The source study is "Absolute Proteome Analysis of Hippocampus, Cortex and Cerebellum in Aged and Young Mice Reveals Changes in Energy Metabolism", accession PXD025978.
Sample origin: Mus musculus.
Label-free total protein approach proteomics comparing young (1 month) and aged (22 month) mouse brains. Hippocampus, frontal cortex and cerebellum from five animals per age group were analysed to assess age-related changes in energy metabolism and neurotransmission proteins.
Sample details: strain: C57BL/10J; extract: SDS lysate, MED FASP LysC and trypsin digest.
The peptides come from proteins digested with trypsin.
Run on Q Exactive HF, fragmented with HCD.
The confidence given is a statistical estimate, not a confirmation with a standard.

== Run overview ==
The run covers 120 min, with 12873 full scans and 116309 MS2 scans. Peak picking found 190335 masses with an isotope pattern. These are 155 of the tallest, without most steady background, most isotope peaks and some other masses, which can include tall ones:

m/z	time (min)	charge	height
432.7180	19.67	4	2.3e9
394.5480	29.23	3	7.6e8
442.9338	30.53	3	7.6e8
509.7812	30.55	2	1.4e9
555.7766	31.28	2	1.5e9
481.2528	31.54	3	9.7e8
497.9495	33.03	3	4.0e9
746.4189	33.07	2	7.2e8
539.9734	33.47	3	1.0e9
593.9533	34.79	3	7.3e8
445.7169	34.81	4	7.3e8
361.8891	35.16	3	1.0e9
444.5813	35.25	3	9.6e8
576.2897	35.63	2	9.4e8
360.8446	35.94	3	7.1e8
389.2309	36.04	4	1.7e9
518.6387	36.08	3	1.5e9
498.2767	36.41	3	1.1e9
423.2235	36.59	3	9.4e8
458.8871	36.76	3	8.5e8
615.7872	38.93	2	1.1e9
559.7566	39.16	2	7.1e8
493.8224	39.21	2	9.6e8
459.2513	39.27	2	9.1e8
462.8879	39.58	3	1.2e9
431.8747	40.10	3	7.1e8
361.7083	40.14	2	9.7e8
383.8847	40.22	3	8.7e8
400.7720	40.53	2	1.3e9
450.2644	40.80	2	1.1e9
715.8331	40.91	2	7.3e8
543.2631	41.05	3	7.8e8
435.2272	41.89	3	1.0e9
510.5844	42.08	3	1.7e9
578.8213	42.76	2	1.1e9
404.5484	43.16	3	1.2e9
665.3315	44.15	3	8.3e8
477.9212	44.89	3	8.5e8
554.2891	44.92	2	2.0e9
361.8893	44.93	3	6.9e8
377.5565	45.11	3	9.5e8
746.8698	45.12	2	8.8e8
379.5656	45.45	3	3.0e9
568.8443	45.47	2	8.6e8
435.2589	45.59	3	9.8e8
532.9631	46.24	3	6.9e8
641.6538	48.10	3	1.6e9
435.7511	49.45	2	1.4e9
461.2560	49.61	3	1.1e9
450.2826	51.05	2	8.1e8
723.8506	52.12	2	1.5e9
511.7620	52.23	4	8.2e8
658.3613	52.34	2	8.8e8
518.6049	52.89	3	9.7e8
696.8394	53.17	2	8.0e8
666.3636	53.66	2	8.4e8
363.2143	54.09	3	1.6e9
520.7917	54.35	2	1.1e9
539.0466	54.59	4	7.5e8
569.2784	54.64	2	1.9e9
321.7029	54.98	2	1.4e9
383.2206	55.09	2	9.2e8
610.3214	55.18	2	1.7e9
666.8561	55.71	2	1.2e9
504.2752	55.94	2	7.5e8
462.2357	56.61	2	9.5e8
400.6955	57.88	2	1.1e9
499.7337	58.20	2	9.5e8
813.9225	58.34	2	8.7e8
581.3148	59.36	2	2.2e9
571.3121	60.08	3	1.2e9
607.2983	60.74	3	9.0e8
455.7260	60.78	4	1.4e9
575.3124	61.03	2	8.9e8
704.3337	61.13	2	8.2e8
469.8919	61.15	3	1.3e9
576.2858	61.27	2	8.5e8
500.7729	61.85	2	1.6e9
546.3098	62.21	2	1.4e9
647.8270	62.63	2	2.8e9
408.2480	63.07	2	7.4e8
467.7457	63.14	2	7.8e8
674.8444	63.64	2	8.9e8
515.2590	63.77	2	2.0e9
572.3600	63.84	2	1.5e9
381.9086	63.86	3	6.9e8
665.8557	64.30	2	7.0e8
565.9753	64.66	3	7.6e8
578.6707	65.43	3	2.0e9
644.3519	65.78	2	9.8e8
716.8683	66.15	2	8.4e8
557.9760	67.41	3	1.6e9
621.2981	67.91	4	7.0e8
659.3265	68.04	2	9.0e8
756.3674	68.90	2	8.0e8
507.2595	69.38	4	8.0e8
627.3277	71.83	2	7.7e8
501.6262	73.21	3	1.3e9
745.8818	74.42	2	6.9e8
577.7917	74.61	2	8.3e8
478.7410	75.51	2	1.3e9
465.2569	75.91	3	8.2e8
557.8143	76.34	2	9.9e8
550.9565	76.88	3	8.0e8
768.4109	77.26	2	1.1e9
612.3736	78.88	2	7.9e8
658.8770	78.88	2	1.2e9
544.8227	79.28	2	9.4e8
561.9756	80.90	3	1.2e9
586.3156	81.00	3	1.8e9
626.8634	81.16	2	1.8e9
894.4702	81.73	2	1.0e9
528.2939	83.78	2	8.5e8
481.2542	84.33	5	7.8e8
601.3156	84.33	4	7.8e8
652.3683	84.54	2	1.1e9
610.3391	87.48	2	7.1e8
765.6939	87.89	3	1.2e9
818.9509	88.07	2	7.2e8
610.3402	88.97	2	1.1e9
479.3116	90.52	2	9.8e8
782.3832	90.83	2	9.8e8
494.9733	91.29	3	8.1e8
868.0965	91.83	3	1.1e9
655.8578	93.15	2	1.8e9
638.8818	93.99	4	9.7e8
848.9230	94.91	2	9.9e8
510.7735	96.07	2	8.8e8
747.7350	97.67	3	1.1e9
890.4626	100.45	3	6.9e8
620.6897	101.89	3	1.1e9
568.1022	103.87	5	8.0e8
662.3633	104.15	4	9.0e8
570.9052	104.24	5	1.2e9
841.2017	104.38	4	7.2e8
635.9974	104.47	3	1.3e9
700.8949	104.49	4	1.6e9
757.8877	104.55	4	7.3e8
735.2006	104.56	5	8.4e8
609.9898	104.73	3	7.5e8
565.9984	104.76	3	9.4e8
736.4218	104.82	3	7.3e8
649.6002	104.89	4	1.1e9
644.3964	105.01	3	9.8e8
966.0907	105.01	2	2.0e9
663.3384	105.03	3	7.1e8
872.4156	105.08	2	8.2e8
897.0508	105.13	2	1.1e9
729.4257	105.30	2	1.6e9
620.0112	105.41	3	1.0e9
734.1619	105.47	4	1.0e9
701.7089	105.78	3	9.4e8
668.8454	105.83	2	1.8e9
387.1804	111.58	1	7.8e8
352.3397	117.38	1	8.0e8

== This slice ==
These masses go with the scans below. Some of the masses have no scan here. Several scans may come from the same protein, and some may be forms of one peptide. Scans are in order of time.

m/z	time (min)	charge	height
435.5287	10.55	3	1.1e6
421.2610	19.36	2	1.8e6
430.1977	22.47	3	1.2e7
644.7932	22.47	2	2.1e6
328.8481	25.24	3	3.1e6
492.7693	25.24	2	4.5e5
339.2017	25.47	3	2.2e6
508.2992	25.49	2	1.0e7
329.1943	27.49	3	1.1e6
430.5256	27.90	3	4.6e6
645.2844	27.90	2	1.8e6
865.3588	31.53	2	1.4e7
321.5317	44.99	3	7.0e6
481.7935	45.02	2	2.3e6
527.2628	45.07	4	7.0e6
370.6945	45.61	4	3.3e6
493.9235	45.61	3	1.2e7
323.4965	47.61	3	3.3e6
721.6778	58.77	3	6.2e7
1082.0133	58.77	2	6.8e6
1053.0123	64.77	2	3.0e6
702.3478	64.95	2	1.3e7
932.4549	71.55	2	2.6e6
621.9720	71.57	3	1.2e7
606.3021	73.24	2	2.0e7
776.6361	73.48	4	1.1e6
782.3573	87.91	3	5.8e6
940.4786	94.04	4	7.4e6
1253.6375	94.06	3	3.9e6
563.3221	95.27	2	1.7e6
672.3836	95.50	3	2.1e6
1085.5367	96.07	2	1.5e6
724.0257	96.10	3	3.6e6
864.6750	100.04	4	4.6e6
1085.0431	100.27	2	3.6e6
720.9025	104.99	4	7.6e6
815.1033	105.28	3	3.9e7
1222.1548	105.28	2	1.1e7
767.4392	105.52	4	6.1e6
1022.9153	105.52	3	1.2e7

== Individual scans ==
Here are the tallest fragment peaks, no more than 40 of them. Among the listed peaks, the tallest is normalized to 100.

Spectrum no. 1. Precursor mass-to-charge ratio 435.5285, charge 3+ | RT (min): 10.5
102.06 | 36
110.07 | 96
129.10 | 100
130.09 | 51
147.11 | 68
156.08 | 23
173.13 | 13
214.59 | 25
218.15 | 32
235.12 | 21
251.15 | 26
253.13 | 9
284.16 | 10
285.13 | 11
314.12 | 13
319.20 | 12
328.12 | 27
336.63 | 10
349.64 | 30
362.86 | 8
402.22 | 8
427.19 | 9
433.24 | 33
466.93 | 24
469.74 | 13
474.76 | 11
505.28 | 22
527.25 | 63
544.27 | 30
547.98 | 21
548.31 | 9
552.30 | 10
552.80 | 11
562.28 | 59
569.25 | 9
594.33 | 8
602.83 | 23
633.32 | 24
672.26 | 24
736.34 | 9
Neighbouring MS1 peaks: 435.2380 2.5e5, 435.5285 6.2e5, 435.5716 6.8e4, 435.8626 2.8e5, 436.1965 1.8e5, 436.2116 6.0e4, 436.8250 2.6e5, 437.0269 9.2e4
Marked peaks: {"y1": 147.11, "y2": 218.15, "y3": 319.20, "y4": 433.24, "y5": 562.28, "y6": 633.32, "y7": 736.34, "b2": 251.15, "b5": 569.25, "b5++": 285.13, "b6": 672.26, "b6++": 336.63, "y1-H2O": 129.10, "y1-NH3": 130.09, "y5-H2O": 544.27, "b6-NH3++": 328.12, "Imm-E": 102.06, "Imm-H": 110.07}
ID: IHM[Oxidation]GNCAENTAK [0.99]

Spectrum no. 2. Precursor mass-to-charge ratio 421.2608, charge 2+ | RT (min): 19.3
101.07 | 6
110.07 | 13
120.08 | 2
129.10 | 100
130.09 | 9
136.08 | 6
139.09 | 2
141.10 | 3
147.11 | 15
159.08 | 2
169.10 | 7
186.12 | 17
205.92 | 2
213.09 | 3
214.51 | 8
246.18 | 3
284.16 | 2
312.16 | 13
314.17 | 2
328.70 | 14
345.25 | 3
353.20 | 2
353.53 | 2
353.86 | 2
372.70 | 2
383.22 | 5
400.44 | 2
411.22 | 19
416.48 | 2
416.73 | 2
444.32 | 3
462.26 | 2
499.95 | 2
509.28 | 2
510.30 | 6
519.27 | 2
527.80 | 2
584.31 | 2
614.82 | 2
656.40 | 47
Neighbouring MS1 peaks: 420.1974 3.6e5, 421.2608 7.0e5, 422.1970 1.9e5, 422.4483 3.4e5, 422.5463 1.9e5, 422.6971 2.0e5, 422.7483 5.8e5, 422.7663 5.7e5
Marked peaks: {"y1": 147.11, "y2": 246.18, "y3": 345.25, "y4": 444.32, "y6": 656.40, "y6++": 328.70, "b2": 186.12, "y1-H2O": 129.10, "y1-NH3": 130.09, "b2-NH3": 169.10, "internal PDV": 312.16, "internal PDVV": 411.22, "internal PDVVV": 510.30}
ID: GKPDVVVK [0.90]

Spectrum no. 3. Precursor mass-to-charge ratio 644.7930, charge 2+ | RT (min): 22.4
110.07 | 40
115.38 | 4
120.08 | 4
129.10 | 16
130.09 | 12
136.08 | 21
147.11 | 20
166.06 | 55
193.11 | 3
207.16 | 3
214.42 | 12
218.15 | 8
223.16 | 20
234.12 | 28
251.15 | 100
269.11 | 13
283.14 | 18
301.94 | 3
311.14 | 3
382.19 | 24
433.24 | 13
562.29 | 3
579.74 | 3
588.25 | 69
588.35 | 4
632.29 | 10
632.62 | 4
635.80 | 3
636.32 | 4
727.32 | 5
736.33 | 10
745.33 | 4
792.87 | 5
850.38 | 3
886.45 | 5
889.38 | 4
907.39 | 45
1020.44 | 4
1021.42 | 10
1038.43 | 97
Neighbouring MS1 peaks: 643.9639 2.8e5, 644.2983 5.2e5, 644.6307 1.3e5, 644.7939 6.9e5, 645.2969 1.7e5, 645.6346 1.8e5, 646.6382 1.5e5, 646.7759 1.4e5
Against scan 1, this peptide measures about 15.99 Da lighter. Recurring here: that scan's b2, y1, y2, y4, y5 and y7.
Marked peaks: {"y1": 147.11, "y2": 218.15, "y4": 433.24, "y5": 562.29, "y7": 736.33, "y8": 850.38, "y9": 907.39, "y10": 1038.43, "y11++": 588.25, "b2": 251.15, "b3": 382.19, "y1-H2O": 129.10, "y1-NH3": 130.09, "y9-H2O": 889.38, "y10-H2O": 1020.44, "y10-NH3": 1021.42, "y11-NH3++": 579.74, "a2": 223.16, "prec-H2O++": 635.80, "internal HM": 269.11, "Imm-H": 110.07}
ID: IHMGNCAENTAK [0.99]

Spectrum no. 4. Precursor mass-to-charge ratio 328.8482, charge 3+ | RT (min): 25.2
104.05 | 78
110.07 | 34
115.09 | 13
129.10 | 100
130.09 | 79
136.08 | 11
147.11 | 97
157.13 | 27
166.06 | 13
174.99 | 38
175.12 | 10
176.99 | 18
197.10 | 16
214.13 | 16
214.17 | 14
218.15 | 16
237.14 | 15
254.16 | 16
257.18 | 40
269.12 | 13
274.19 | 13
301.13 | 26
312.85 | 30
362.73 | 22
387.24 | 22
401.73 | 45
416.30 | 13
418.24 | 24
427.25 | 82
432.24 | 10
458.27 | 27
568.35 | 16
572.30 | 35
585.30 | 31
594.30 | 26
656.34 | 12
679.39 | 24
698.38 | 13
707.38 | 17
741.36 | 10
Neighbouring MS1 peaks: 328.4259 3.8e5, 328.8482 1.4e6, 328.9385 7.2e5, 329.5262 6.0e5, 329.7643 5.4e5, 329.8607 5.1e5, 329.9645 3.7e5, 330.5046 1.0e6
Marked peaks: {"y1": 147.11, "y6": 568.35, "y7++": 362.73, "y8++": 427.25, "y1-H2O": 129.10, "y1-NH3": 130.09, "y8-H2O++": 418.24, "Imm-M": 104.05}
ID: MERPGPGIK [0.99]

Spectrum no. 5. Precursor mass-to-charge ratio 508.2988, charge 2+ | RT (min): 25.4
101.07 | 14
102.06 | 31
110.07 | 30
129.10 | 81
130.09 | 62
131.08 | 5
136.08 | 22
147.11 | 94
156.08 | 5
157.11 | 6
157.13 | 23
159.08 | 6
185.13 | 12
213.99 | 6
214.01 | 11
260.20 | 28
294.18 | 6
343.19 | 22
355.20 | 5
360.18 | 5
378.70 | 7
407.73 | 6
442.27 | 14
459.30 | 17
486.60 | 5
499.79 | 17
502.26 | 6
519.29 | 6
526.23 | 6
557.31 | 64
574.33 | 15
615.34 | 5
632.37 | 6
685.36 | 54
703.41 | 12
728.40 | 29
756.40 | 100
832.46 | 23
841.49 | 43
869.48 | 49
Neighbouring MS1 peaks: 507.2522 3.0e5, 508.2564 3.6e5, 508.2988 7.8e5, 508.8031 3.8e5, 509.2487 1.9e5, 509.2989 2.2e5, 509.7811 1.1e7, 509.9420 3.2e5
Marked peaks: {"y1": 147.11, "y2": 260.20, "y4": 459.30, "b4": 442.27, "b5": 557.31, "b6": 685.36, "b6++": 343.19, "b7": 756.40, "b7++": 378.70, "b8": 869.48, "y1-H2O": 129.10, "y1-NH3": 130.09, "y7-H2O": 728.40, "y8-H2O": 841.49, "prec-NH3++": 499.79, "internal AL-CO": 157.13, "internal AL": 185.13, "Imm-Q": 101.07}
ID: RITADQALK [0.98]

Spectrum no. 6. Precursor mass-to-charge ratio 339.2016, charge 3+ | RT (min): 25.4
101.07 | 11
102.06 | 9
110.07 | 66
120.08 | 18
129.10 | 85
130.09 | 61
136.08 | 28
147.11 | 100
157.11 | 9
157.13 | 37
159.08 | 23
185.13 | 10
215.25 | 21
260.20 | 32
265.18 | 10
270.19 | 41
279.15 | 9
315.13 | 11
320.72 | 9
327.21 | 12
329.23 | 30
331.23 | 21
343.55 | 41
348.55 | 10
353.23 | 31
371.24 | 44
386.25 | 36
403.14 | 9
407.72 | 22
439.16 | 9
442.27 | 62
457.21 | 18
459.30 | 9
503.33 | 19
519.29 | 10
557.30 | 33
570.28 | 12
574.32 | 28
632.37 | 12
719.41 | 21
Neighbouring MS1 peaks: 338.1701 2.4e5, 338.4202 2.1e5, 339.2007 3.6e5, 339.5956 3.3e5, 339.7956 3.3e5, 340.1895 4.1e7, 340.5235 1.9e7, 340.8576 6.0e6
The same neutral mass as scan 5, in a different charge state and at about the same time. The peaks in common include scan 5's b4, b5, y1, y2 and y4.
Marked peaks: {"y1": 147.11, "y2": 260.20, "y3": 331.23, "y4": 459.30, "y5": 574.32, "b2": 270.19, "b3": 371.24, "b4": 442.27, "b5": 557.30, "y1-H2O": 129.10, "y1-NH3": 130.09, "y5-NH3++": 279.15, "b3-H2O": 353.23, "internal AL-CO": 157.13, "internal AL": 185.13, "internal ADQ": 315.13, "Imm-Q": 101.07}
ID: RITADQALK [0.99]

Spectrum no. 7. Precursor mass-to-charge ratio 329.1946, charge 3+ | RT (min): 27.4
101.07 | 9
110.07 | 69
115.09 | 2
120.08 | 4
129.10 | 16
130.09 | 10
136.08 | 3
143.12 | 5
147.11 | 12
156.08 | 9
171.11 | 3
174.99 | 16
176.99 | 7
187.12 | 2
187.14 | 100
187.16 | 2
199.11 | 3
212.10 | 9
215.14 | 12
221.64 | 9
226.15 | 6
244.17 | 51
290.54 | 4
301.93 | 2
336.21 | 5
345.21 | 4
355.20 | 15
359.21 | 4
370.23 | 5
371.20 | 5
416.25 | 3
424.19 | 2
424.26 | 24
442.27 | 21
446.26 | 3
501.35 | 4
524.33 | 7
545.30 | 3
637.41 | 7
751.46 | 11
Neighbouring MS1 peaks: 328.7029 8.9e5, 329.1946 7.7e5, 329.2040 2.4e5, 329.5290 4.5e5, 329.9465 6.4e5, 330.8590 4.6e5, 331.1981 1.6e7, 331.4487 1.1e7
Marked peaks: {"y1": 156.08, "y4": 524.33, "y5": 637.41, "y6": 751.46, "b6++": 359.21, "y7-NH3++": 416.25, "internal PNIV": 424.26, "Imm-H": 110.07}
ID: HPNIVRLH [0.80]; else another sequence or form [0.20]

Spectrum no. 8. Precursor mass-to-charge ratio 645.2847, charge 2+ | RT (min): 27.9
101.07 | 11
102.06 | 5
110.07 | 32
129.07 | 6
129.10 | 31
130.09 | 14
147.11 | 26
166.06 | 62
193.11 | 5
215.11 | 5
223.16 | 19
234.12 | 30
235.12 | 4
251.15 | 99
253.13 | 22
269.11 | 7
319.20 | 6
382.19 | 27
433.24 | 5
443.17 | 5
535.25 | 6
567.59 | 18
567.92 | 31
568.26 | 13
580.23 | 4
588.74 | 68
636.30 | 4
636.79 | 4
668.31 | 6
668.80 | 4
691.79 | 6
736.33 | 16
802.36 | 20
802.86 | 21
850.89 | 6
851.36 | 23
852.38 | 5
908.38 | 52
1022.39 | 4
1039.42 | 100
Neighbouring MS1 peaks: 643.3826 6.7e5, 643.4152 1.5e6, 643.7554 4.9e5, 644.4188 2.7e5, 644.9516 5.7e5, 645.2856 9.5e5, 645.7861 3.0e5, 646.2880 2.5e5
Relative to scan 3, this peptide measures about 0.98 Da heavier. Recurring here: that scan's b2, b3, y1, y4 and y7. Shifted by that mass, divided by the ion's charge: that scan's y8 to 851.36, y9 to 908.38, y10 to 1039.42, y11++ to 588.74.
Marked peaks: {"y1": 147.11, "y3": 319.20, "y4": 433.24, "y7": 736.33, "y8": 851.36, "y9": 908.38, "y10": 1039.42, "y11++": 588.74, "b2": 251.15, "b3": 382.19, "y1-H2O": 129.10, "y1-NH3": 130.09, "y10-NH3": 1022.39, "y11-NH3++": 580.23, "a2": 223.16, "internal HM": 269.11, "Imm-E": 102.06, "Imm-H": 110.07}
ID: IHMGN[Deamidated]CAENTAK [0.98]

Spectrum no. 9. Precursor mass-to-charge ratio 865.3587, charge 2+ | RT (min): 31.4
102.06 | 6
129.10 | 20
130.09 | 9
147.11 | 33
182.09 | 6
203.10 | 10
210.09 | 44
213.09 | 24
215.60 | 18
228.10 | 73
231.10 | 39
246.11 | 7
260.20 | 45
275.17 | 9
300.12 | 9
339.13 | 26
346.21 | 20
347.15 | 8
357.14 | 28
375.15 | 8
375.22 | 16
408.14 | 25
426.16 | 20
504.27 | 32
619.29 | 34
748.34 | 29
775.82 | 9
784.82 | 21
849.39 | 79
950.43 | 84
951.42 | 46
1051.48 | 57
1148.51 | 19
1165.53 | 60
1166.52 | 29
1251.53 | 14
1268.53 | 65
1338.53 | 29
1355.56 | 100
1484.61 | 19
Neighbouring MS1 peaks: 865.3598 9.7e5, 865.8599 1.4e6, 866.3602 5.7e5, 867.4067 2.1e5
Marked peaks: {"y1": 147.11, "y2": 260.20, "y3": 375.22, "y4": 504.27, "y5": 619.29, "y6": 748.34, "y7": 849.39, "y8": 950.43, "y9": 1051.48, "y10": 1165.53, "y11": 1268.53, "y12": 1355.56, "y13": 1484.61, "b3": 246.11, "b4": 375.15, "y1-H2O": 129.10, "y1-NH3": 130.09, "y10-NH3": 1148.51, "y12-NH3": 1338.53, "y14-NH3++": 784.82, "b3-H2O": 228.10, "b4-H2O": 357.14, "a4": 347.15, "internal TT": 203.10, "internal TE-H2O": 213.09, "internal TE": 231.10, "Imm-E": 102.06}
ID: GSTESCNTTTEDEDLK [0.99]

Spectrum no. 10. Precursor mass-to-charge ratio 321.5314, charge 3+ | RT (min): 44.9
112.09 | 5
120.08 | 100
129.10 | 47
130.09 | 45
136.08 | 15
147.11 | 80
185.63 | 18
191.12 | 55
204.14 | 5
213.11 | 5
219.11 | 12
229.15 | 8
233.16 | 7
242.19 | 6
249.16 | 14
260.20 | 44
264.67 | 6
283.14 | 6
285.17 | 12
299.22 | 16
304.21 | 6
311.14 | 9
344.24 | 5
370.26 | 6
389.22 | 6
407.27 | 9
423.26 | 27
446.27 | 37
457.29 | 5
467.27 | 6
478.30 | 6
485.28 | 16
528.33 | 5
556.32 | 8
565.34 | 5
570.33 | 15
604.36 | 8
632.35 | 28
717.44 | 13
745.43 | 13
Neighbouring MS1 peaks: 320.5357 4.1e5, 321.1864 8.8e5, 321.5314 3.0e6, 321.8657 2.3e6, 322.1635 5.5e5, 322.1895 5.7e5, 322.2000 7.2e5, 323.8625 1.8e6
Marked peaks: {"y1": 147.11, "y2": 260.20, "y3": 407.27, "y3++": 204.14, "y4": 478.30, "y5": 565.34, "y8++": 446.27, "b3": 285.17, "b5": 485.28, "b6": 556.32, "y1-H2O": 129.10, "y1-NH3": 130.09, "y2-H2O": 242.19, "b4-NH3++": 191.12, "b5-H2O": 467.27, "a5": 457.29, "a6": 528.33, "internal AF": 219.11, "Imm-R-NH3": 112.09, "Imm-F": 120.08}
ID: AGRISAFLK [0.99]

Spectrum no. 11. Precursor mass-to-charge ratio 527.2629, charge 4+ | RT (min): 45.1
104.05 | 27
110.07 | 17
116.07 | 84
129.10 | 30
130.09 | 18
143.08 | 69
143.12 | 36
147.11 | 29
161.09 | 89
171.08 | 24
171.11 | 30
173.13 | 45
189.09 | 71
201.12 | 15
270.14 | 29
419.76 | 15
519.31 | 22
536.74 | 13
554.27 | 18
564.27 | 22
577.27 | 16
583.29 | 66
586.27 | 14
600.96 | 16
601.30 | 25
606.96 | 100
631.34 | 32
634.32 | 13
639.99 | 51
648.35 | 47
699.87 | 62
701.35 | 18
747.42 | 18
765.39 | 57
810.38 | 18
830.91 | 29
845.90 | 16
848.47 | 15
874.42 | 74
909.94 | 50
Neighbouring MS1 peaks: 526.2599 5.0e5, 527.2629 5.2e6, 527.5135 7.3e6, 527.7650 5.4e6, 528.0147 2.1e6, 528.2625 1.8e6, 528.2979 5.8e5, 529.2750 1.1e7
Marked peaks: {"y1": 147.11, "y4": 519.31, "y5": 648.35, "y6": 747.42, "y7": 848.47, "y10++": 631.34, "y11++": 699.87, "y12++": 765.39, "y13++": 830.91, "y13+++": 554.27, "y14++": 874.42, "y14+++": 583.29, "y15++": 909.94, "y15+++": 606.96, "y16+++": 639.99, "b2": 189.09, "y1-H2O": 129.10, "y1-NH3": 130.09, "b2-H2O": 171.08, "b3-H2O": 270.14, "a2": 161.09, "internal VA-CO": 143.12, "internal VA": 171.11, "internal TV-CO": 173.13, "internal TV": 201.12, "Imm-M": 104.05, "Imm-H": 110.07}
ID: STVASMMHRQETVECLRK [0.99]

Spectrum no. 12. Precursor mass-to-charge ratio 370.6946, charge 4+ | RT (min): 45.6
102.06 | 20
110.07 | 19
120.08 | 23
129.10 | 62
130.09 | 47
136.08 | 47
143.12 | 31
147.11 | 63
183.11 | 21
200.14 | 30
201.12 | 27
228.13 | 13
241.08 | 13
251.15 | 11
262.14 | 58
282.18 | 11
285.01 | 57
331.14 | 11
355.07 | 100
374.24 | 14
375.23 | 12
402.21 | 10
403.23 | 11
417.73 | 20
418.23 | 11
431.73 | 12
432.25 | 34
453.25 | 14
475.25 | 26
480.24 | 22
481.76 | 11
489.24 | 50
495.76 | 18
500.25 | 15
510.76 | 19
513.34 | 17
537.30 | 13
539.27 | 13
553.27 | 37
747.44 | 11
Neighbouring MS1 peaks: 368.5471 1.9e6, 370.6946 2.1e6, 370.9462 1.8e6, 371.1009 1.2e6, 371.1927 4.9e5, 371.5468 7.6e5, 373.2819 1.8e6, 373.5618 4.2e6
Marked peaks: {"y1": 147.11, "y2": 262.14, "y3": 375.23, "y4": 432.25, "b4": 500.25, "b6++": 402.21, "b8++": 489.24, "b10++": 553.27, "y1-H2O": 129.10, "y1-NH3": 130.09, "y9-H2O++": 481.76, "y10-H2O++": 539.27, "b8-H2O++": 480.24, "a2": 201.12, "Imm-F": 120.08}
ID: DIRDFRSSAGLDK [0.99]

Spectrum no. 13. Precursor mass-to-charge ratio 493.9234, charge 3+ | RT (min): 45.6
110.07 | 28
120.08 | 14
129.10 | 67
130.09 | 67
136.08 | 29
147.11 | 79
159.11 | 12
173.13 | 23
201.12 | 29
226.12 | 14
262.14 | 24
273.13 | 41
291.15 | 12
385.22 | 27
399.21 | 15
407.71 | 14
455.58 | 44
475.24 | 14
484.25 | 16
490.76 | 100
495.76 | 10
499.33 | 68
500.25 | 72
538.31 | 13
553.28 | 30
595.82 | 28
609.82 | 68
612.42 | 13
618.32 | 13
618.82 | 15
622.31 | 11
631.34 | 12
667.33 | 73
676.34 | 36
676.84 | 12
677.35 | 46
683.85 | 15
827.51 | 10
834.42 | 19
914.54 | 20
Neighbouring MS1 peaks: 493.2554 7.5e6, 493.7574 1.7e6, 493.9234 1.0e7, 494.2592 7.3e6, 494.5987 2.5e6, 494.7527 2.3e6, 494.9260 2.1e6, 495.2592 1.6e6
Same neutral mass as scan 12, at another charge and at about the same time. Recurring here: that scan's b4, b10++, y1 and y2.
Marked peaks: {"y1": 147.11, "y2": 262.14, "y7": 677.35, "y9++": 490.76, "y12+++": 455.58, "b3": 385.22, "b4": 500.25, "b10++": 553.28, "b11++": 609.82, "b12++": 667.33, "y1-H2O": 129.10, "y1-NH3": 130.09, "a2": 201.12, "Imm-F": 120.08}
ID: DIRDFRSSAGLDK [0.99]

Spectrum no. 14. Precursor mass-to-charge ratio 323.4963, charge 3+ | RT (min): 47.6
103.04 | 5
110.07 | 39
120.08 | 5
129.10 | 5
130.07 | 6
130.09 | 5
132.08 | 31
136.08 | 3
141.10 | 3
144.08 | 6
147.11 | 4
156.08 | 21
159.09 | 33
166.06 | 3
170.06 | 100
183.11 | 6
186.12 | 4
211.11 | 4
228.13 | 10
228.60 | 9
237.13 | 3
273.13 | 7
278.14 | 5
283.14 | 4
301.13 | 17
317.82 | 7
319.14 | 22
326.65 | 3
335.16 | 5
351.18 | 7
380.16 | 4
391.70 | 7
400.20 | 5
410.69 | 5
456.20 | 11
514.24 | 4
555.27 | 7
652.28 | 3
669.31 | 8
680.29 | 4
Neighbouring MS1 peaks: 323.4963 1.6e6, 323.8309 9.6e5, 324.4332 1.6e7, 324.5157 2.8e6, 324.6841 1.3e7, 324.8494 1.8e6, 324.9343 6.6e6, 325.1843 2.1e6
Marked peaks: {"y1": 156.08, "y2": 319.14, "y3": 456.20, "y3++": 228.60, "y4": 555.27, "y4++": 278.14, "y5": 669.31, "y5++": 335.16, "y6++": 391.70, "y2-H2O": 301.13, "y5-NH3": 652.28, "y5-NH3++": 326.65, "prec-NH3+++": 317.82, "internal LN": 228.13, "internal VH": 237.13, "internal NVH": 351.18, "internal VHY": 400.20, "internal NVHY": 514.24, "Imm-H": 110.07, "Imm-Y": 136.08, "Imm-W": 159.09}
ID: WLNVHYH [0.99]

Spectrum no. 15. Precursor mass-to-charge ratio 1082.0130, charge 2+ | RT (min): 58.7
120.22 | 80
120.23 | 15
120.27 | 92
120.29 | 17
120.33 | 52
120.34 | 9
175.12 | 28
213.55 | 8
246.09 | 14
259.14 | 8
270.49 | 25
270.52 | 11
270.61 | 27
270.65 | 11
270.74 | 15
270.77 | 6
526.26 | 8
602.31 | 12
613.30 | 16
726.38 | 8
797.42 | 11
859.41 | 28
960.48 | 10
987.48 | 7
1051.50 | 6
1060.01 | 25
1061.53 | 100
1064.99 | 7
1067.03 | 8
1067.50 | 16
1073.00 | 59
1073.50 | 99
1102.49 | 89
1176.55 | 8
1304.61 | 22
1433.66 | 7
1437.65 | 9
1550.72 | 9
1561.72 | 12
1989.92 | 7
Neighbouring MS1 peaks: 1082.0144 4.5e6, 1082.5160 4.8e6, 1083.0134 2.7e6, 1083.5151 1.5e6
Marked peaks: {"y1": 175.12, "y4": 526.26, "y5": 613.30, "y6": 726.38, "y7": 797.42, "y8": 960.48, "y9": 1061.53, "y10": 1176.55, "y11": 1304.61, "y12": 1433.66, "y13": 1561.72, "b2": 246.09, "b5": 602.31, "b7": 859.41, "b8": 987.48, "b9": 1102.49, "b12": 1437.65, "b13": 1550.72, "y2-NH3": 259.14, "prec-H2O++": 1073.00, "prec-NH3++": 1073.50}
ID: MNISRQEQDTYALSSYTR [0.99]

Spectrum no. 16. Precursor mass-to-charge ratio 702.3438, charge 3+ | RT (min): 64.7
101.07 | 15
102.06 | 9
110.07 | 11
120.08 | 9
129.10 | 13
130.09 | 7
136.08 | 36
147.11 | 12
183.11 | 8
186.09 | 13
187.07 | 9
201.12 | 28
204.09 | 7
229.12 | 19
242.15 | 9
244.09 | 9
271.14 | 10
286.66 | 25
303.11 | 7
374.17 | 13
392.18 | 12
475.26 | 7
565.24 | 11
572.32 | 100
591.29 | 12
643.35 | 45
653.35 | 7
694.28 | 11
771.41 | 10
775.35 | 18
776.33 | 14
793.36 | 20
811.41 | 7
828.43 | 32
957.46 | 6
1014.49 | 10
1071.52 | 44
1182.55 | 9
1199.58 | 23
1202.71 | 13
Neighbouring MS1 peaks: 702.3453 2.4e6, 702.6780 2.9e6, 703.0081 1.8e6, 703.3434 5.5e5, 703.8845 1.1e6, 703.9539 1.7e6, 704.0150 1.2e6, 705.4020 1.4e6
Marked peaks: {"y4": 475.26, "y5": 572.32, "y5++": 286.66, "y6": 643.35, "y7": 771.41, "y8": 828.43, "y9": 957.46, "y10": 1014.49, "y11": 1071.52, "y12": 1199.58, "b2": 229.12, "b3": 392.18, "b7": 793.36, "y8-NH3": 811.41, "y12-NH3": 1182.55, "y12-H2O++": 591.29, "b3-H2O": 374.17, "b7-H2O": 775.35, "b7-NH3": 776.33, "a1": 102.06, "a2": 201.12, "internal QG": 186.09, "internal GE": 187.07, "internal IQ": 242.15, "internal GGE": 244.09, "internal GNV": 271.14, "internal MGN": 303.11, "Imm-Q": 101.07, "Imm-Y": 136.08}
ID: EVYMGNVIQGGEGQAPTRQA [0.99]

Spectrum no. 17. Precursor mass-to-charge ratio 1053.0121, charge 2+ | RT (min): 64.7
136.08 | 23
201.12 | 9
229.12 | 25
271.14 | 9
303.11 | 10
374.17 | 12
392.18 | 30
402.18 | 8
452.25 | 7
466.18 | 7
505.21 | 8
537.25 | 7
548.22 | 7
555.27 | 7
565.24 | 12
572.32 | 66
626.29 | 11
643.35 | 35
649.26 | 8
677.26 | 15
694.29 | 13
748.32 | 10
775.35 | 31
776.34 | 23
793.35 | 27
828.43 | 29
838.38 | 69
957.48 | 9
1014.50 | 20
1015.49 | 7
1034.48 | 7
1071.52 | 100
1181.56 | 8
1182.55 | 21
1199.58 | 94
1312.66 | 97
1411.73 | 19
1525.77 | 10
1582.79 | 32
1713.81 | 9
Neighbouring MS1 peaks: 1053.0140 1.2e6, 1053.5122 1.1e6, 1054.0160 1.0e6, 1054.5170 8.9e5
Same neutral mass as scan 16, in a different charge state and at about the same time. Shared peaks include scan 16's b7, y5, y6, y8, y9, y10, y11 and y12.
Marked peaks: {"y5": 572.32, "y6": 643.35, "y8": 828.43, "y9": 957.48, "y10": 1014.50, "y11": 1071.52, "y12": 1199.58, "y13": 1312.66, "y14": 1411.73, "y15": 1525.77, "y16": 1582.79, "b2": 229.12, "b3": 392.18, "b6": 694.29, "b7": 793.35, "y12-H2O": 1181.56, "y12-NH3": 1182.55, "b3-H2O": 374.17, "b4-H2O": 505.21, "b6-NH3": 677.26, "b7-H2O": 775.35, "b7-NH3": 776.34, "a2": 201.12, "internal GNV": 271.14, "internal MGN": 303.11, "internal MGNV": 402.18, "internal YMGN": 466.18, "Imm-Y": 136.08}
ID: EVYMGNVIQGGEGQAPTRQA [0.99]

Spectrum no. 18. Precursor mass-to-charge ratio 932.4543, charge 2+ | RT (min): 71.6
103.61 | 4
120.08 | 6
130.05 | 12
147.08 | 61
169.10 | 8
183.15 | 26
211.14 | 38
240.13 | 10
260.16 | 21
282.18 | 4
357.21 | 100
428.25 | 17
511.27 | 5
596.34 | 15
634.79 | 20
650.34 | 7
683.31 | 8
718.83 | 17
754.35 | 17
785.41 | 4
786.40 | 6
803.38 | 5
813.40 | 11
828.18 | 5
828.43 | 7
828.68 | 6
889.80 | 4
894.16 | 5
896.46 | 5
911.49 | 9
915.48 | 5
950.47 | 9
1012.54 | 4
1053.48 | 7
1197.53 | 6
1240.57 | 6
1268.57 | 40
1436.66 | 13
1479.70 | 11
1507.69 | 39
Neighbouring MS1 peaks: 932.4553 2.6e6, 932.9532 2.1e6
Marked peaks: {"y1": 147.08, "y2": 260.16, "y3": 357.21, "y4": 428.25, "y6": 596.34, "b5": 650.34, "b6": 813.40, "b7": 950.47, "b8": 1053.48, "b10": 1197.53, "b11": 1268.57, "b11++": 634.79, "b12++": 683.31, "b13": 1436.66, "b13++": 718.83, "b14": 1507.69, "b14++": 754.35, "y1-NH3": 130.05, "a6": 785.41, "a11": 1240.57, "a14": 1479.70, "internal AP": 169.10, "internal PL-CO": 183.15, "internal PL": 211.14, "internal APA": 240.13, "internal APL": 282.18}
ID: WLNVHYHCSGAPAAPLQ [0.99]

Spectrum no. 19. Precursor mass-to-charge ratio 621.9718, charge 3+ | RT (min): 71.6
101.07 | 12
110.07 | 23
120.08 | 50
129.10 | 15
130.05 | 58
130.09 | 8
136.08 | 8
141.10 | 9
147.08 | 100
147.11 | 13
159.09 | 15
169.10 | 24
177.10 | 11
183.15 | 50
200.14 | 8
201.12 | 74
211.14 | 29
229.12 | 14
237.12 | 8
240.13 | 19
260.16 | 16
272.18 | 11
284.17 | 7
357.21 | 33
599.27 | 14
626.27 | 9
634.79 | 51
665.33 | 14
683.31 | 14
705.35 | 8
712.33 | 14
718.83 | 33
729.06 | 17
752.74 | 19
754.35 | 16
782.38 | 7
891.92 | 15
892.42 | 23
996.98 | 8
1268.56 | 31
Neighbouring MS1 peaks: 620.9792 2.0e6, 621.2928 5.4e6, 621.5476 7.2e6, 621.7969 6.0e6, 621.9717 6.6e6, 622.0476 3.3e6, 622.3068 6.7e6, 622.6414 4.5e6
Same neutral mass as scan 18, in a different charge state and at about the same time. Recurring here: scan 18's b11, b11++, b12++, b13++, b14++, y1, y2 and y3.
Marked peaks: {"y1": 147.08, "y2": 260.16, "y3": 357.21, "b10++": 599.27, "b11": 1268.56, "b11++": 634.79, "b12++": 683.31, "b13++": 718.83, "b14++": 754.35, "y1-NH3": 130.05, "b11-NH3++": 626.27, "a2": 272.18, "internal AP-CO": 141.10, "internal AP": 169.10, "internal PL-CO": 183.15, "internal PL": 211.14, "internal APA": 240.13, "Imm-Q": 101.07, "Imm-H": 110.07, "Imm-Y": 136.08, "Imm-W": 159.09}
ID: WLNVHYHCSGAPAAPLQ [0.90]

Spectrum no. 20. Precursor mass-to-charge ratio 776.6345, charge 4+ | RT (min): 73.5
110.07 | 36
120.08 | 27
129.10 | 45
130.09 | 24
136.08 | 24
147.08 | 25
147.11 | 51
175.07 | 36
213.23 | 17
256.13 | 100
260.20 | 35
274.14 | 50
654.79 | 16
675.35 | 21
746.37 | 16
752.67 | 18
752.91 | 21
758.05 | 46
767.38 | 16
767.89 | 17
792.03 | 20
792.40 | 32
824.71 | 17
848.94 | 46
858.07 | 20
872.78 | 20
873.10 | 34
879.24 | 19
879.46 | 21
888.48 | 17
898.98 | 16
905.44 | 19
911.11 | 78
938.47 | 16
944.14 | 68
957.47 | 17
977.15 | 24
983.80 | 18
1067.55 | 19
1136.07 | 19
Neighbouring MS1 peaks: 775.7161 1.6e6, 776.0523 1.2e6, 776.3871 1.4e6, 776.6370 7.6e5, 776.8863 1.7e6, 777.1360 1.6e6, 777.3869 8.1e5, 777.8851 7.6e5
Marked peaks: {"y1": 147.11, "y2": 260.20, "y12++": 675.35, "y14++": 792.40, "y15++": 848.94, "y19++": 1067.55, "y20++": 1136.07, "y23+++": 872.78, "y24+++": 911.11, "y25+++": 944.14, "y26+++": 977.15, "b2": 175.07, "b3": 274.14, "b12++": 654.79, "y1-H2O": 129.10, "y1-NH3": 130.09, "b3-H2O": 256.13, "a2": 147.08, "Imm-H": 110.07, "Imm-Y": 136.08}
ID: SSVVDDMVHSNHVLYAPGERPDHCVVIK [0.90]

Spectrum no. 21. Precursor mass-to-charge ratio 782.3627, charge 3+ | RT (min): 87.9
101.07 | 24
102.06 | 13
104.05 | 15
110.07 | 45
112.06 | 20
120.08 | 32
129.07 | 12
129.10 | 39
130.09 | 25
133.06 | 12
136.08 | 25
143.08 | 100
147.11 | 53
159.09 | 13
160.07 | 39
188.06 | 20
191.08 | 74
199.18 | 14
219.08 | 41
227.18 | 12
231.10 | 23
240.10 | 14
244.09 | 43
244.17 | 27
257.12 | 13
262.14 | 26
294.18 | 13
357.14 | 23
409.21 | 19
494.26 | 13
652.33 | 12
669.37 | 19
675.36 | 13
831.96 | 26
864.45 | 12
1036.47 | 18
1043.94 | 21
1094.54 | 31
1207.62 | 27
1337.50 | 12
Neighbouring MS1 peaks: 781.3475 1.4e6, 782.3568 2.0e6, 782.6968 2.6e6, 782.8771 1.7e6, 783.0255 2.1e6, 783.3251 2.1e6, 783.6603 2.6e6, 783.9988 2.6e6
Marked peaks: -
ID: unidentified

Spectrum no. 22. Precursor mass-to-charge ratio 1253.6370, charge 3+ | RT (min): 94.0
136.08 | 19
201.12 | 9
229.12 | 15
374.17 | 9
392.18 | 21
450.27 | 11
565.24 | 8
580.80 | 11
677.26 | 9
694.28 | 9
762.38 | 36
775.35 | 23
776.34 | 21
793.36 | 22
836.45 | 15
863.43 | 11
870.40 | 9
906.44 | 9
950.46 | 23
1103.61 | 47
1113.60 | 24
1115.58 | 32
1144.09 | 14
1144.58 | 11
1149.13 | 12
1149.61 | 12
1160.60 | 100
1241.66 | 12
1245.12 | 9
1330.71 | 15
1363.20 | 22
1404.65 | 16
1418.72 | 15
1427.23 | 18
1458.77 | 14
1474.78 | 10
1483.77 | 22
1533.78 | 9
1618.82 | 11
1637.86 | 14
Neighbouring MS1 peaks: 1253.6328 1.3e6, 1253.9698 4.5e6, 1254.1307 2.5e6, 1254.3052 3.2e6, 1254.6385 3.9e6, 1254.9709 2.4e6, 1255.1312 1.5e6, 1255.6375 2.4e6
Against scan 17, the neutral mass is about 1653.88 Da heavier. The peaks in common include scan 17's b2, b3, b6 and b7.
Marked peaks: {"y7": 762.38, "y8": 863.43, "y9": 950.46, "y11": 1160.60, "y11++": 580.80, "y13": 1330.71, "y15": 1458.77, "y22++": 1113.60, "y23++": 1149.13, "y25++": 1241.66, "y28++": 1363.20, "y29++": 1427.23, "y30++": 1483.77, "y33++": 1618.82, "b2": 229.12, "b3": 392.18, "b6": 694.28, "b7": 793.36, "b8": 906.44, "y29-NH3++": 1418.72, "y30-H2O++": 1474.78, "b3-H2O": 374.17, "b6-NH3": 677.26, "b7-H2O": 775.35, "b7-NH3": 776.34, "a2": 201.12, "Imm-Y": 136.08}
ID: EVYMGNVIQGGEGQAPTRQATLGAGLPISTPCTTVNK [0.90]
Likely also present: YGGPPPDSVYSGVQPGIGTEVFVGK, 2+, precursor 1254.13. Ions: y4 450.27, y8 836.45, b9 870.40, y11 1103.61, b14 1404.65, y16 1637.86

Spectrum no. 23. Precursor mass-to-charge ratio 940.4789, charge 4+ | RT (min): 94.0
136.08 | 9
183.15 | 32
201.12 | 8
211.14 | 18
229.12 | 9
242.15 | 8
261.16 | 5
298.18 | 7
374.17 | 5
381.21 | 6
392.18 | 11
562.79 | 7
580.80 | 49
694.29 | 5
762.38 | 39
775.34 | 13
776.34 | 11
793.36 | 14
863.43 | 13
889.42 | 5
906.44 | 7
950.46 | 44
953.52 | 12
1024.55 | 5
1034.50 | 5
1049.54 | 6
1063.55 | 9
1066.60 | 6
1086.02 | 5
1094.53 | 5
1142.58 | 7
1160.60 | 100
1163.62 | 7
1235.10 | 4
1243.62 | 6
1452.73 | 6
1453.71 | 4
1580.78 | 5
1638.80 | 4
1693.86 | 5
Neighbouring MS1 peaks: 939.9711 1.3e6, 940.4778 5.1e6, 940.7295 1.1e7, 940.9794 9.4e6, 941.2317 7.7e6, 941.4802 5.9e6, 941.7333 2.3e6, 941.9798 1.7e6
Same neutral mass as scan 22, at another charge and at about the same time. The peaks in common include scan 22's b6, b7, b8, y7, y8, y9, y11 and y11++.
Marked peaks: {"y2": 261.16, "y7": 762.38, "y8": 863.43, "y9": 950.46, "y10": 1063.55, "y11": 1160.60, "y11++": 580.80, "b2": 229.12, "b3": 392.18, "b6": 694.29, "b7": 793.36, "b8": 906.44, "b9": 1034.50, "b21++": 1094.53, "b25++": 1243.62, "b3-H2O": 374.17, "b7-H2O": 775.34, "b7-NH3": 776.34, "b8-NH3": 889.42, "b21-NH3++": 1086.02, "b25-NH3++": 1235.10, "a2": 201.12, "internal LP-CO": 183.15, "internal LP": 211.14, "internal IQ": 242.15, "internal PIS": 298.18, "Imm-Y": 136.08}
ID: EVYMGNVIQGGEGQAPTRQATLGAGLPISTPCTTVNK [0.90]

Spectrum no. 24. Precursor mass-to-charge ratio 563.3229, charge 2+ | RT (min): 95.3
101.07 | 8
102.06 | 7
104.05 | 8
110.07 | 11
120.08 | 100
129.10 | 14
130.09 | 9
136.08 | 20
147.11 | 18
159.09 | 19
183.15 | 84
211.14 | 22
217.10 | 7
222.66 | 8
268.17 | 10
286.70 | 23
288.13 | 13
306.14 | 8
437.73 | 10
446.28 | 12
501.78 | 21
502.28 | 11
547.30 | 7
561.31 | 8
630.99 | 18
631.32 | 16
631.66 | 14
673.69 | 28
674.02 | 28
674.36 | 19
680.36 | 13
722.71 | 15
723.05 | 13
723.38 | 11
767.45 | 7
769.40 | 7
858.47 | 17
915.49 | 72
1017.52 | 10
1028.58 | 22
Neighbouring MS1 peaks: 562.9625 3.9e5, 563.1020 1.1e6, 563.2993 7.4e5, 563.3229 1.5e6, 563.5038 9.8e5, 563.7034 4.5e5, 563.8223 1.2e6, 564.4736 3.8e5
Marked peaks: {"y1": 147.11, "y3": 446.28, "y4": 561.31, "y7": 858.47, "y8": 915.49, "y9": 1028.58, "b2": 211.14, "b3": 268.17, "b7": 680.36, "y1-H2O": 129.10, "y1-NH3": 130.09, "a2": 183.15, "Imm-W": 159.09}
ID: PLGPSLDWLK [0.99]

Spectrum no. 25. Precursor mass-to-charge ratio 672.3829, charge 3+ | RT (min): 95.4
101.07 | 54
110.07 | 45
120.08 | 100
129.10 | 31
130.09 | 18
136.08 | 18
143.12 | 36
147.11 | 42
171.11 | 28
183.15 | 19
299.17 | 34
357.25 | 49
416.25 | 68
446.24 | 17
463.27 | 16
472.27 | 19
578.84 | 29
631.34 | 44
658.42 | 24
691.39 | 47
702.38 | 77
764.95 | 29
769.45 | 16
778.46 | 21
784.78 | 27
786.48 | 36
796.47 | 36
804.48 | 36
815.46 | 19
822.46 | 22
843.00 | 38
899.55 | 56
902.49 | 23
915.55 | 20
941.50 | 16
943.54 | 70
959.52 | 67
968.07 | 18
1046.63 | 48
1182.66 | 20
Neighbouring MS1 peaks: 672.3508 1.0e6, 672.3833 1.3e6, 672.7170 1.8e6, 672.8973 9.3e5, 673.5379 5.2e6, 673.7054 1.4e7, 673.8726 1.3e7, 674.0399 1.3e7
Marked peaks: {"y1": 147.11, "y4": 416.25, "y6": 631.34, "y7": 702.38, "y8": 815.46, "y9": 902.49, "y10": 959.52, "b8": 796.47, "b9": 943.54, "b9++": 472.27, "y1-H2O": 129.10, "y1-NH3": 130.09, "y10-H2O": 941.50, "b8-H2O": 778.46, "b9-H2O++": 463.27, "b12-H2O": 1182.66, "internal IG-CO": 143.12, "internal IG": 171.11, "Imm-Q": 101.07, "Imm-F": 120.08}
ID: AIRTPIGSFLGSLASQPATK [0.90]

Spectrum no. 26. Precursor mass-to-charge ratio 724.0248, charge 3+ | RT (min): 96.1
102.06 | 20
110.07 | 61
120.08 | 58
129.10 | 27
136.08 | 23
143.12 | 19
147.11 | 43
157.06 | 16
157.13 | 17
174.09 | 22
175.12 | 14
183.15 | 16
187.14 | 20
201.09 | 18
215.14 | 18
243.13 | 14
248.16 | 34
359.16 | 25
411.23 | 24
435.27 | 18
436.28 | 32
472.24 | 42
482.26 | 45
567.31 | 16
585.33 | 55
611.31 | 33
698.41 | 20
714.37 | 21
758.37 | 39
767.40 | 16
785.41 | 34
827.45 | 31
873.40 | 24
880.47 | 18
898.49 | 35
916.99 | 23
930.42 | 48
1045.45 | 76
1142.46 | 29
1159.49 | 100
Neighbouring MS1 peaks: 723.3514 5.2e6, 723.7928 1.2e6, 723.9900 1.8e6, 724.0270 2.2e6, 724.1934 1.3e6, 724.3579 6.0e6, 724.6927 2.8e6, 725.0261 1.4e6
Marked peaks: {"y1": 147.11, "y2": 248.16, "y3": 411.23, "y4": 482.26, "y5": 611.31, "y6": 758.37, "y7": 873.40, "y8": 930.42, "y9": 1045.45, "y10": 1159.49, "b2": 215.14, "b4": 472.24, "b5": 585.33, "b6": 698.41, "b7": 827.45, "b8": 898.49, "y1-H2O": 129.10, "y10-NH3": 1142.46, "b5-H2O": 567.31, "b8-H2O": 880.47, "a2": 187.14, "internal EA": 201.09, "internal IE": 243.13, "internal TEQ": 359.16, "Imm-E": 102.06, "Imm-F": 120.08, "Imm-Y": 136.08}
ID: ITEQLIEAINN[Deamidated]GDFEAYTK [0.99]

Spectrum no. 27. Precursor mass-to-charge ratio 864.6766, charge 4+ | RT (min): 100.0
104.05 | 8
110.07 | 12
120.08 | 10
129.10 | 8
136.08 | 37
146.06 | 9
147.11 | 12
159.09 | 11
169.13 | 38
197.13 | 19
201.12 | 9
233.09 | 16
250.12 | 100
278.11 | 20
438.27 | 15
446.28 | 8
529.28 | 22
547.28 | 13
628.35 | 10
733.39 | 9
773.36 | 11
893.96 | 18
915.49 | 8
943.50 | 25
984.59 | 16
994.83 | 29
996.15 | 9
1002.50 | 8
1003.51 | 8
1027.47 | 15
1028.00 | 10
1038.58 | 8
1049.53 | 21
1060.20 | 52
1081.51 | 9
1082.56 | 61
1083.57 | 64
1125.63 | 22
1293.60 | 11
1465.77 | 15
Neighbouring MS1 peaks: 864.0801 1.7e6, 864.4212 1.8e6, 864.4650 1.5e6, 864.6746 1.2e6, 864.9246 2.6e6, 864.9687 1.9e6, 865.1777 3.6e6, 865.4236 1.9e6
Compared with scan 24, the neutral mass is about 2330.05 Da heavier. Recurring here: that scan's y1, y3 and y8.
Marked peaks: {"y1": 147.11, "y3": 446.28, "y8": 915.49, "y10": 1125.63, "y13": 1465.77, "y13++": 733.39, "y16++": 893.96, "y17++": 943.50, "y19++": 1049.53, "y27+++": 994.83, "y29+++": 1060.20, "b2": 278.11, "y1-H2O": 129.10, "a2": 250.12, "internal PV-CO": 169.13, "internal PV": 197.13, "internal SL": 201.12, "Imm-M": 104.05, "Imm-H": 110.07, "Imm-Y": 136.08, "Imm-W": 159.09}
ID: NYPVPVRDDGNMPDVPSHPQDPLGPSLDWLK [0.90]

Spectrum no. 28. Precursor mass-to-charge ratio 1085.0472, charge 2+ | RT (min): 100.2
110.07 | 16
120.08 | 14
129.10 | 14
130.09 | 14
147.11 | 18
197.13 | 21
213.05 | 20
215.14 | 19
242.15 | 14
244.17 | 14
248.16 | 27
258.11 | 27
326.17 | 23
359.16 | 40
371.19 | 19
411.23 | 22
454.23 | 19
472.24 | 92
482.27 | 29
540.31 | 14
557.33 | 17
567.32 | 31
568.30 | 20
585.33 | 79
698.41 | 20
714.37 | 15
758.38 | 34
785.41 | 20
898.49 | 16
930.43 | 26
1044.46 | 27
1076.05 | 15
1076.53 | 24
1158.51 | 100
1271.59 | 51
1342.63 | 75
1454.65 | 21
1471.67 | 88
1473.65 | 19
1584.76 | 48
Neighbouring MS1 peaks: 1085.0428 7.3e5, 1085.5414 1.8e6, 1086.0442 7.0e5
Against scan 26, the neutral mass is about 0.97 Da lighter. The peaks in common include scan 26's b6, b8, y1, y2, y3, y4, y6 and y8. Moved by the same mass: that scan's y9 to 1044.46, y10 to 1158.51.
Marked peaks: {"y1": 147.11, "y2": 248.16, "y3": 411.23, "y4": 482.27, "y6": 758.38, "y8": 930.43, "y9": 1044.46, "y10": 1158.51, "y11": 1271.59, "y12": 1342.63, "y13": 1471.67, "y14": 1584.76, "b2": 215.14, "b4": 472.24, "b5": 585.33, "b6": 698.41, "b8": 898.49, "y1-H2O": 129.10, "y1-NH3": 130.09, "y13-NH3": 1454.65, "b2-H2O": 197.13, "b3-H2O": 326.17, "b4-H2O": 454.23, "b5-H2O": 567.32, "b5-NH3": 568.30, "a5": 557.33, "prec-NH3++": 1076.53, "internal QL": 242.15, "internal EQ": 258.11, "internal TEQ": 359.16, "internal EQL": 371.19, "Imm-F": 120.08}
ID: ITEQLIEAINNGDFEAYTK [0.90]

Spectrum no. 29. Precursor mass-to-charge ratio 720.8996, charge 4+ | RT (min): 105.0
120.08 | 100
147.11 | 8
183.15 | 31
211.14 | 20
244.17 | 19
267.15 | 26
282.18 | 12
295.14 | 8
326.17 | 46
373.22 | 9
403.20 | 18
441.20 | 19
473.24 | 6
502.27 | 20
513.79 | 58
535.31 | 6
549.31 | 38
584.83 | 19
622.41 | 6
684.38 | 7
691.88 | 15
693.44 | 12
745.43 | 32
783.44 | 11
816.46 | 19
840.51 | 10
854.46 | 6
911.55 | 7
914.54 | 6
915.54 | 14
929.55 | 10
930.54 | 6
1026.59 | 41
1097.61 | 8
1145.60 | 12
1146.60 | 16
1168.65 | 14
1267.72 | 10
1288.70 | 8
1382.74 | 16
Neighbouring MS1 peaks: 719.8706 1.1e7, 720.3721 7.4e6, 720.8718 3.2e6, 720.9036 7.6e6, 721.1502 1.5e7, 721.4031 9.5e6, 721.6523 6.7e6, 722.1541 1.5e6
Marked peaks: {"y1": 147.11, "y2": 244.17, "y7": 745.43, "y7++": 373.22, "y8": 816.46, "y9": 929.55, "y12": 1288.70, "b2": 211.14, "b3": 282.18, "b6": 622.41, "b7": 693.44, "b8": 840.51, "b9": 911.55, "b10++": 513.79, "b11": 1097.61, "b11++": 549.31, "b12": 1168.65, "b12++": 584.83, "b13": 1267.72, "b14": 1382.74, "b14++": 691.88, "b17++": 854.46, "a2": 183.15, "internal DPI": 326.17, "internal APAY": 403.20, "internal DPID": 441.20, "internal PIDF": 473.24, "internal PAYAV": 502.27, "Imm-F": 120.08}
ID: PLARIAAFADAAVDPIDFPLAPAYAVPK [0.99]

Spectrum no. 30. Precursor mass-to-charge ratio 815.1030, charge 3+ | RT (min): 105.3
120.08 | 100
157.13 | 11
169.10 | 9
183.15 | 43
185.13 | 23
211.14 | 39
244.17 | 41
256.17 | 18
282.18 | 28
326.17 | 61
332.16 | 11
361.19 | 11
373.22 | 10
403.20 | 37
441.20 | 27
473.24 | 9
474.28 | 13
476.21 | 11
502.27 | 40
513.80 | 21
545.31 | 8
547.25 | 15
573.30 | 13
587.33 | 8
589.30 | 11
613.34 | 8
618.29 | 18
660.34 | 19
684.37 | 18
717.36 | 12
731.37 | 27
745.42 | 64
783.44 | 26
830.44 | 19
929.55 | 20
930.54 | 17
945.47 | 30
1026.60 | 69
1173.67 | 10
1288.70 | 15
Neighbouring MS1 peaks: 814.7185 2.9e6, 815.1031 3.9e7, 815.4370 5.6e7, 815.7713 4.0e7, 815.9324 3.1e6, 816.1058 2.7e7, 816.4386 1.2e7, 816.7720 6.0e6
Relative to scan 29, the neutral mass is about 437.28 Da lighter. Recurring here: scan 29's y2, y7, y7++, y9 and y12. Shifted by that mass: that scan's b6 to 185.13 (b2 here), b7 to 256.17 (b3 here), b11 to 660.34 (b7 here), b12 to 731.37 (b8 here), b13 to 830.44 (b9 here).
Marked peaks: {"y2": 244.17, "y7": 745.42, "y7++": 373.22, "y9": 929.55, "y10": 1026.60, "y10++": 513.80, "y11": 1173.67, "y11++": 587.33, "y12": 1288.70, "b2": 185.13, "b3": 256.17, "b6": 589.30, "b7": 660.34, "b8": 731.37, "b9": 830.44, "b10": 945.47, "a2": 157.13, "internal AP": 169.10, "internal PI-CO": 183.15, "internal PI": 211.14, "internal PLA": 282.18, "internal DPI": 326.17, "internal PAY": 332.16, "internal AAFA": 361.19, "internal APAY": 403.20, "internal DPID": 441.20, "internal PIDF": 473.24, "internal PAYAV": 502.27, "internal PLAPAY": 613.34, "Imm-F": 120.08}
ID: IAAFADAAVDPIDFPLAPAYAVPK [0.99]

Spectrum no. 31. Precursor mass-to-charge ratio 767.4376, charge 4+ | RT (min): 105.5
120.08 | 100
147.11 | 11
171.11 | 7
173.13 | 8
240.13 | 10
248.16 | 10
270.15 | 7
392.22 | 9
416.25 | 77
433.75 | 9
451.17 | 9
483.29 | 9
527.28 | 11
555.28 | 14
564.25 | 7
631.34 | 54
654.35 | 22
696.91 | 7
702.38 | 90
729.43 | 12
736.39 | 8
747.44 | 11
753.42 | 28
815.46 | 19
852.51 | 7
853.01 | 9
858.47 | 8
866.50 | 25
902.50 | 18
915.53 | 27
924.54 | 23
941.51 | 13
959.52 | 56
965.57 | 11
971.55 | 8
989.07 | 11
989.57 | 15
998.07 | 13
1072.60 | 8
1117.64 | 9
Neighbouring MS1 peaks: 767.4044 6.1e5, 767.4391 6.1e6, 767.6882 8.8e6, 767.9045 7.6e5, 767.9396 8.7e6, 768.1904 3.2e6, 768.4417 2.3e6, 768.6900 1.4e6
Compared with scan 25, the neutral mass is about 1051.59 Da heavier. Shared peaks include that scan's y1, y4, y6, y7, y8, y9 and y10. Moved by the same mass, divided by the ion's charge: that scan's b9++ to 998.07 (b19++ here).
Marked peaks: {"y1": 147.11, "y2": 248.16, "y4": 416.25, "y6": 631.34, "y7": 702.38, "y8": 815.46, "y9": 902.50, "y10": 959.52, "y11": 1072.60, "b5": 555.28, "b6": 654.35, "b7": 753.42, "b8": 866.50, "b9": 965.57, "b13++": 696.91, "b14++": 747.44, "b16++": 852.51, "b18++": 924.54, "b19++": 998.07, "y5-NH3": 527.28, "y10-H2O": 941.51, "b7-NH3": 736.39, "b18-H2O++": 915.53, "b19-H2O++": 989.07, "b22-H2O++": 1117.64, "a2": 171.11, "internal PAT": 270.15, "Imm-F": 120.08, "b16++ isotope": 853.01, "b19-H2O++ isotope": 989.57}
ID: PTLNEVVIVSAIRTPIGSFLGSLASQPATK [0.99]

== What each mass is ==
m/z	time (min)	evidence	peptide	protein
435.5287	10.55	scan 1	IHM[Oxidation]GNCAENTAK	Acat1
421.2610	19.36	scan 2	GKPDVVVK	Acat1
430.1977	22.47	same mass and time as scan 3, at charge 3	IHMGNCAENTAK	Acat1
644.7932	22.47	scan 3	IHMGNCAENTAK	Acat1
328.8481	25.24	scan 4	MERPGPGIK	Isyna1
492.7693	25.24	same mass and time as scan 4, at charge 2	MERPGPGIK	Isyna1
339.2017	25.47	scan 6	RITADQALK	Camk2g
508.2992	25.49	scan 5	RITADQALK	Camk2g
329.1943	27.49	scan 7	HPNIVRLH (uncertain)	Camk2g (or a close relative), if the peptide is right
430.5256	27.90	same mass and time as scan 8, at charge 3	IHMGN[Deamidated]CAENTAK	Acat1
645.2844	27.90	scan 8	IHMGN[Deamidated]CAENTAK	Acat1
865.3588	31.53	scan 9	GSTESCNTTTEDEDLK	Camk2g
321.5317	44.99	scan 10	AGRISAFLK	Ndufa3
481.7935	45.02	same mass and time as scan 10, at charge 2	AGRISAFLK	Ndufa3
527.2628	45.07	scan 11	STVASMMHRQETVECLRK	Camk2g
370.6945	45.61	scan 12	DIRDFRSSAGLDK	Isyna1
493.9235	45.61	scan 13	DIRDFRSSAGLDK	Isyna1
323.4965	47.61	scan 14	WLNVHYH	Camk2g
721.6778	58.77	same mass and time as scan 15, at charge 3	MNISRQEQDTYALSSYTR	Acat1
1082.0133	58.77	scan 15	MNISRQEQDTYALSSYTR	Acat1
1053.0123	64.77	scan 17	EVYMGNVIQGGEGQAPTRQA	Acat1
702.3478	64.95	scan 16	EVYMGNVIQGGEGQAPTRQA	Acat1
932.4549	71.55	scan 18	WLNVHYHCSGAPAAPLQ	Camk2g
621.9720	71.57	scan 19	WLNVHYHCSGAPAAPLQ	Camk2g
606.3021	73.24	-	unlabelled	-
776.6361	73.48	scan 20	SSVVDDMVHSNHVLYAPGERPDHCVVIK	Isyna1
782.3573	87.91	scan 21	unlabelled	-
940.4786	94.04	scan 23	EVYMGNVIQGGEGQAPTRQATLGAGLPISTPCTTVNK	Acat1
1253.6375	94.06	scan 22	EVYMGNVIQGGEGQAPTRQATLGAGLPISTPCTTVNK	Acat1
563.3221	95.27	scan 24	PLGPSLDWLK	Ndufa3
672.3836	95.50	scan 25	AIRTPIGSFLGSLASQPATK	Acat1
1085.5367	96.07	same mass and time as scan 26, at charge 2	ITEQLIEAINN[Deamidated]GDFEAYTK	Camk2g
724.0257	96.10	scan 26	ITEQLIEAINN[Deamidated]GDFEAYTK	Camk2g
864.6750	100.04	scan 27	NYPVPVRDDGNMPDVPSHPQDPLGPSLDWLK	Ndufa3
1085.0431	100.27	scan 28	ITEQLIEAINNGDFEAYTK	Camk2g
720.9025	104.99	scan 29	PLARIAAFADAAVDPIDFPLAPAYAVPK	Acat1
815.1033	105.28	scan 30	IAAFADAAVDPIDFPLAPAYAVPK	Acat1
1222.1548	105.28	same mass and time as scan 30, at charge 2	IAAFADAAVDPIDFPLAPAYAVPK	Acat1
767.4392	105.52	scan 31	PTLNEVVIVSAIRTPIGSFLGSLASQPATK	Acat1
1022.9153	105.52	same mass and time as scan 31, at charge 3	PTLNEVVIVSAIRTPIGSFLGSLASQPATK	Acat1

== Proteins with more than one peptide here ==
- Scans 1, 2, 3, 8, 15, 16, 17, 22, 23, 25, 29, 30 and 31: 9 peptides of Acetyl-CoA acetyltransferase, mitochondrial (Acat1, Q8QZT1). These scans cover residues 34-63, 85-121, 188-199, 201-218, 241-248 and 305-332 of its 424 residues.
- Scans 4, 12, 13 and 20: 3 peptides of Inositol-3-phosphate synthase 1 (Isyna1, Q9JHU9). These scans cover residues 210-222, 357-384 and 508-516 of its 557 residues.
- Scans 5, 6, 9, 11, 14, 18, 19, 26 and 28: 6 peptides of Calcium/calmodulin-dependent protein kinase type II subunit gamma (Camk2g, Q923T9). These scans cover residues 260-268, 276-293, 380-395, 404-422 and 513-529 of its 529 residues. Scan 7 may belong here too.
- Scans 10, 24 and 27: 3 peptides of NADH dehydrogenase [ubiquinone] 1 alpha subcomplex subunit 3 (Ndufa3, Q9CQ91). These scans cover residues 2-10 and 52-82 of its 84 residues.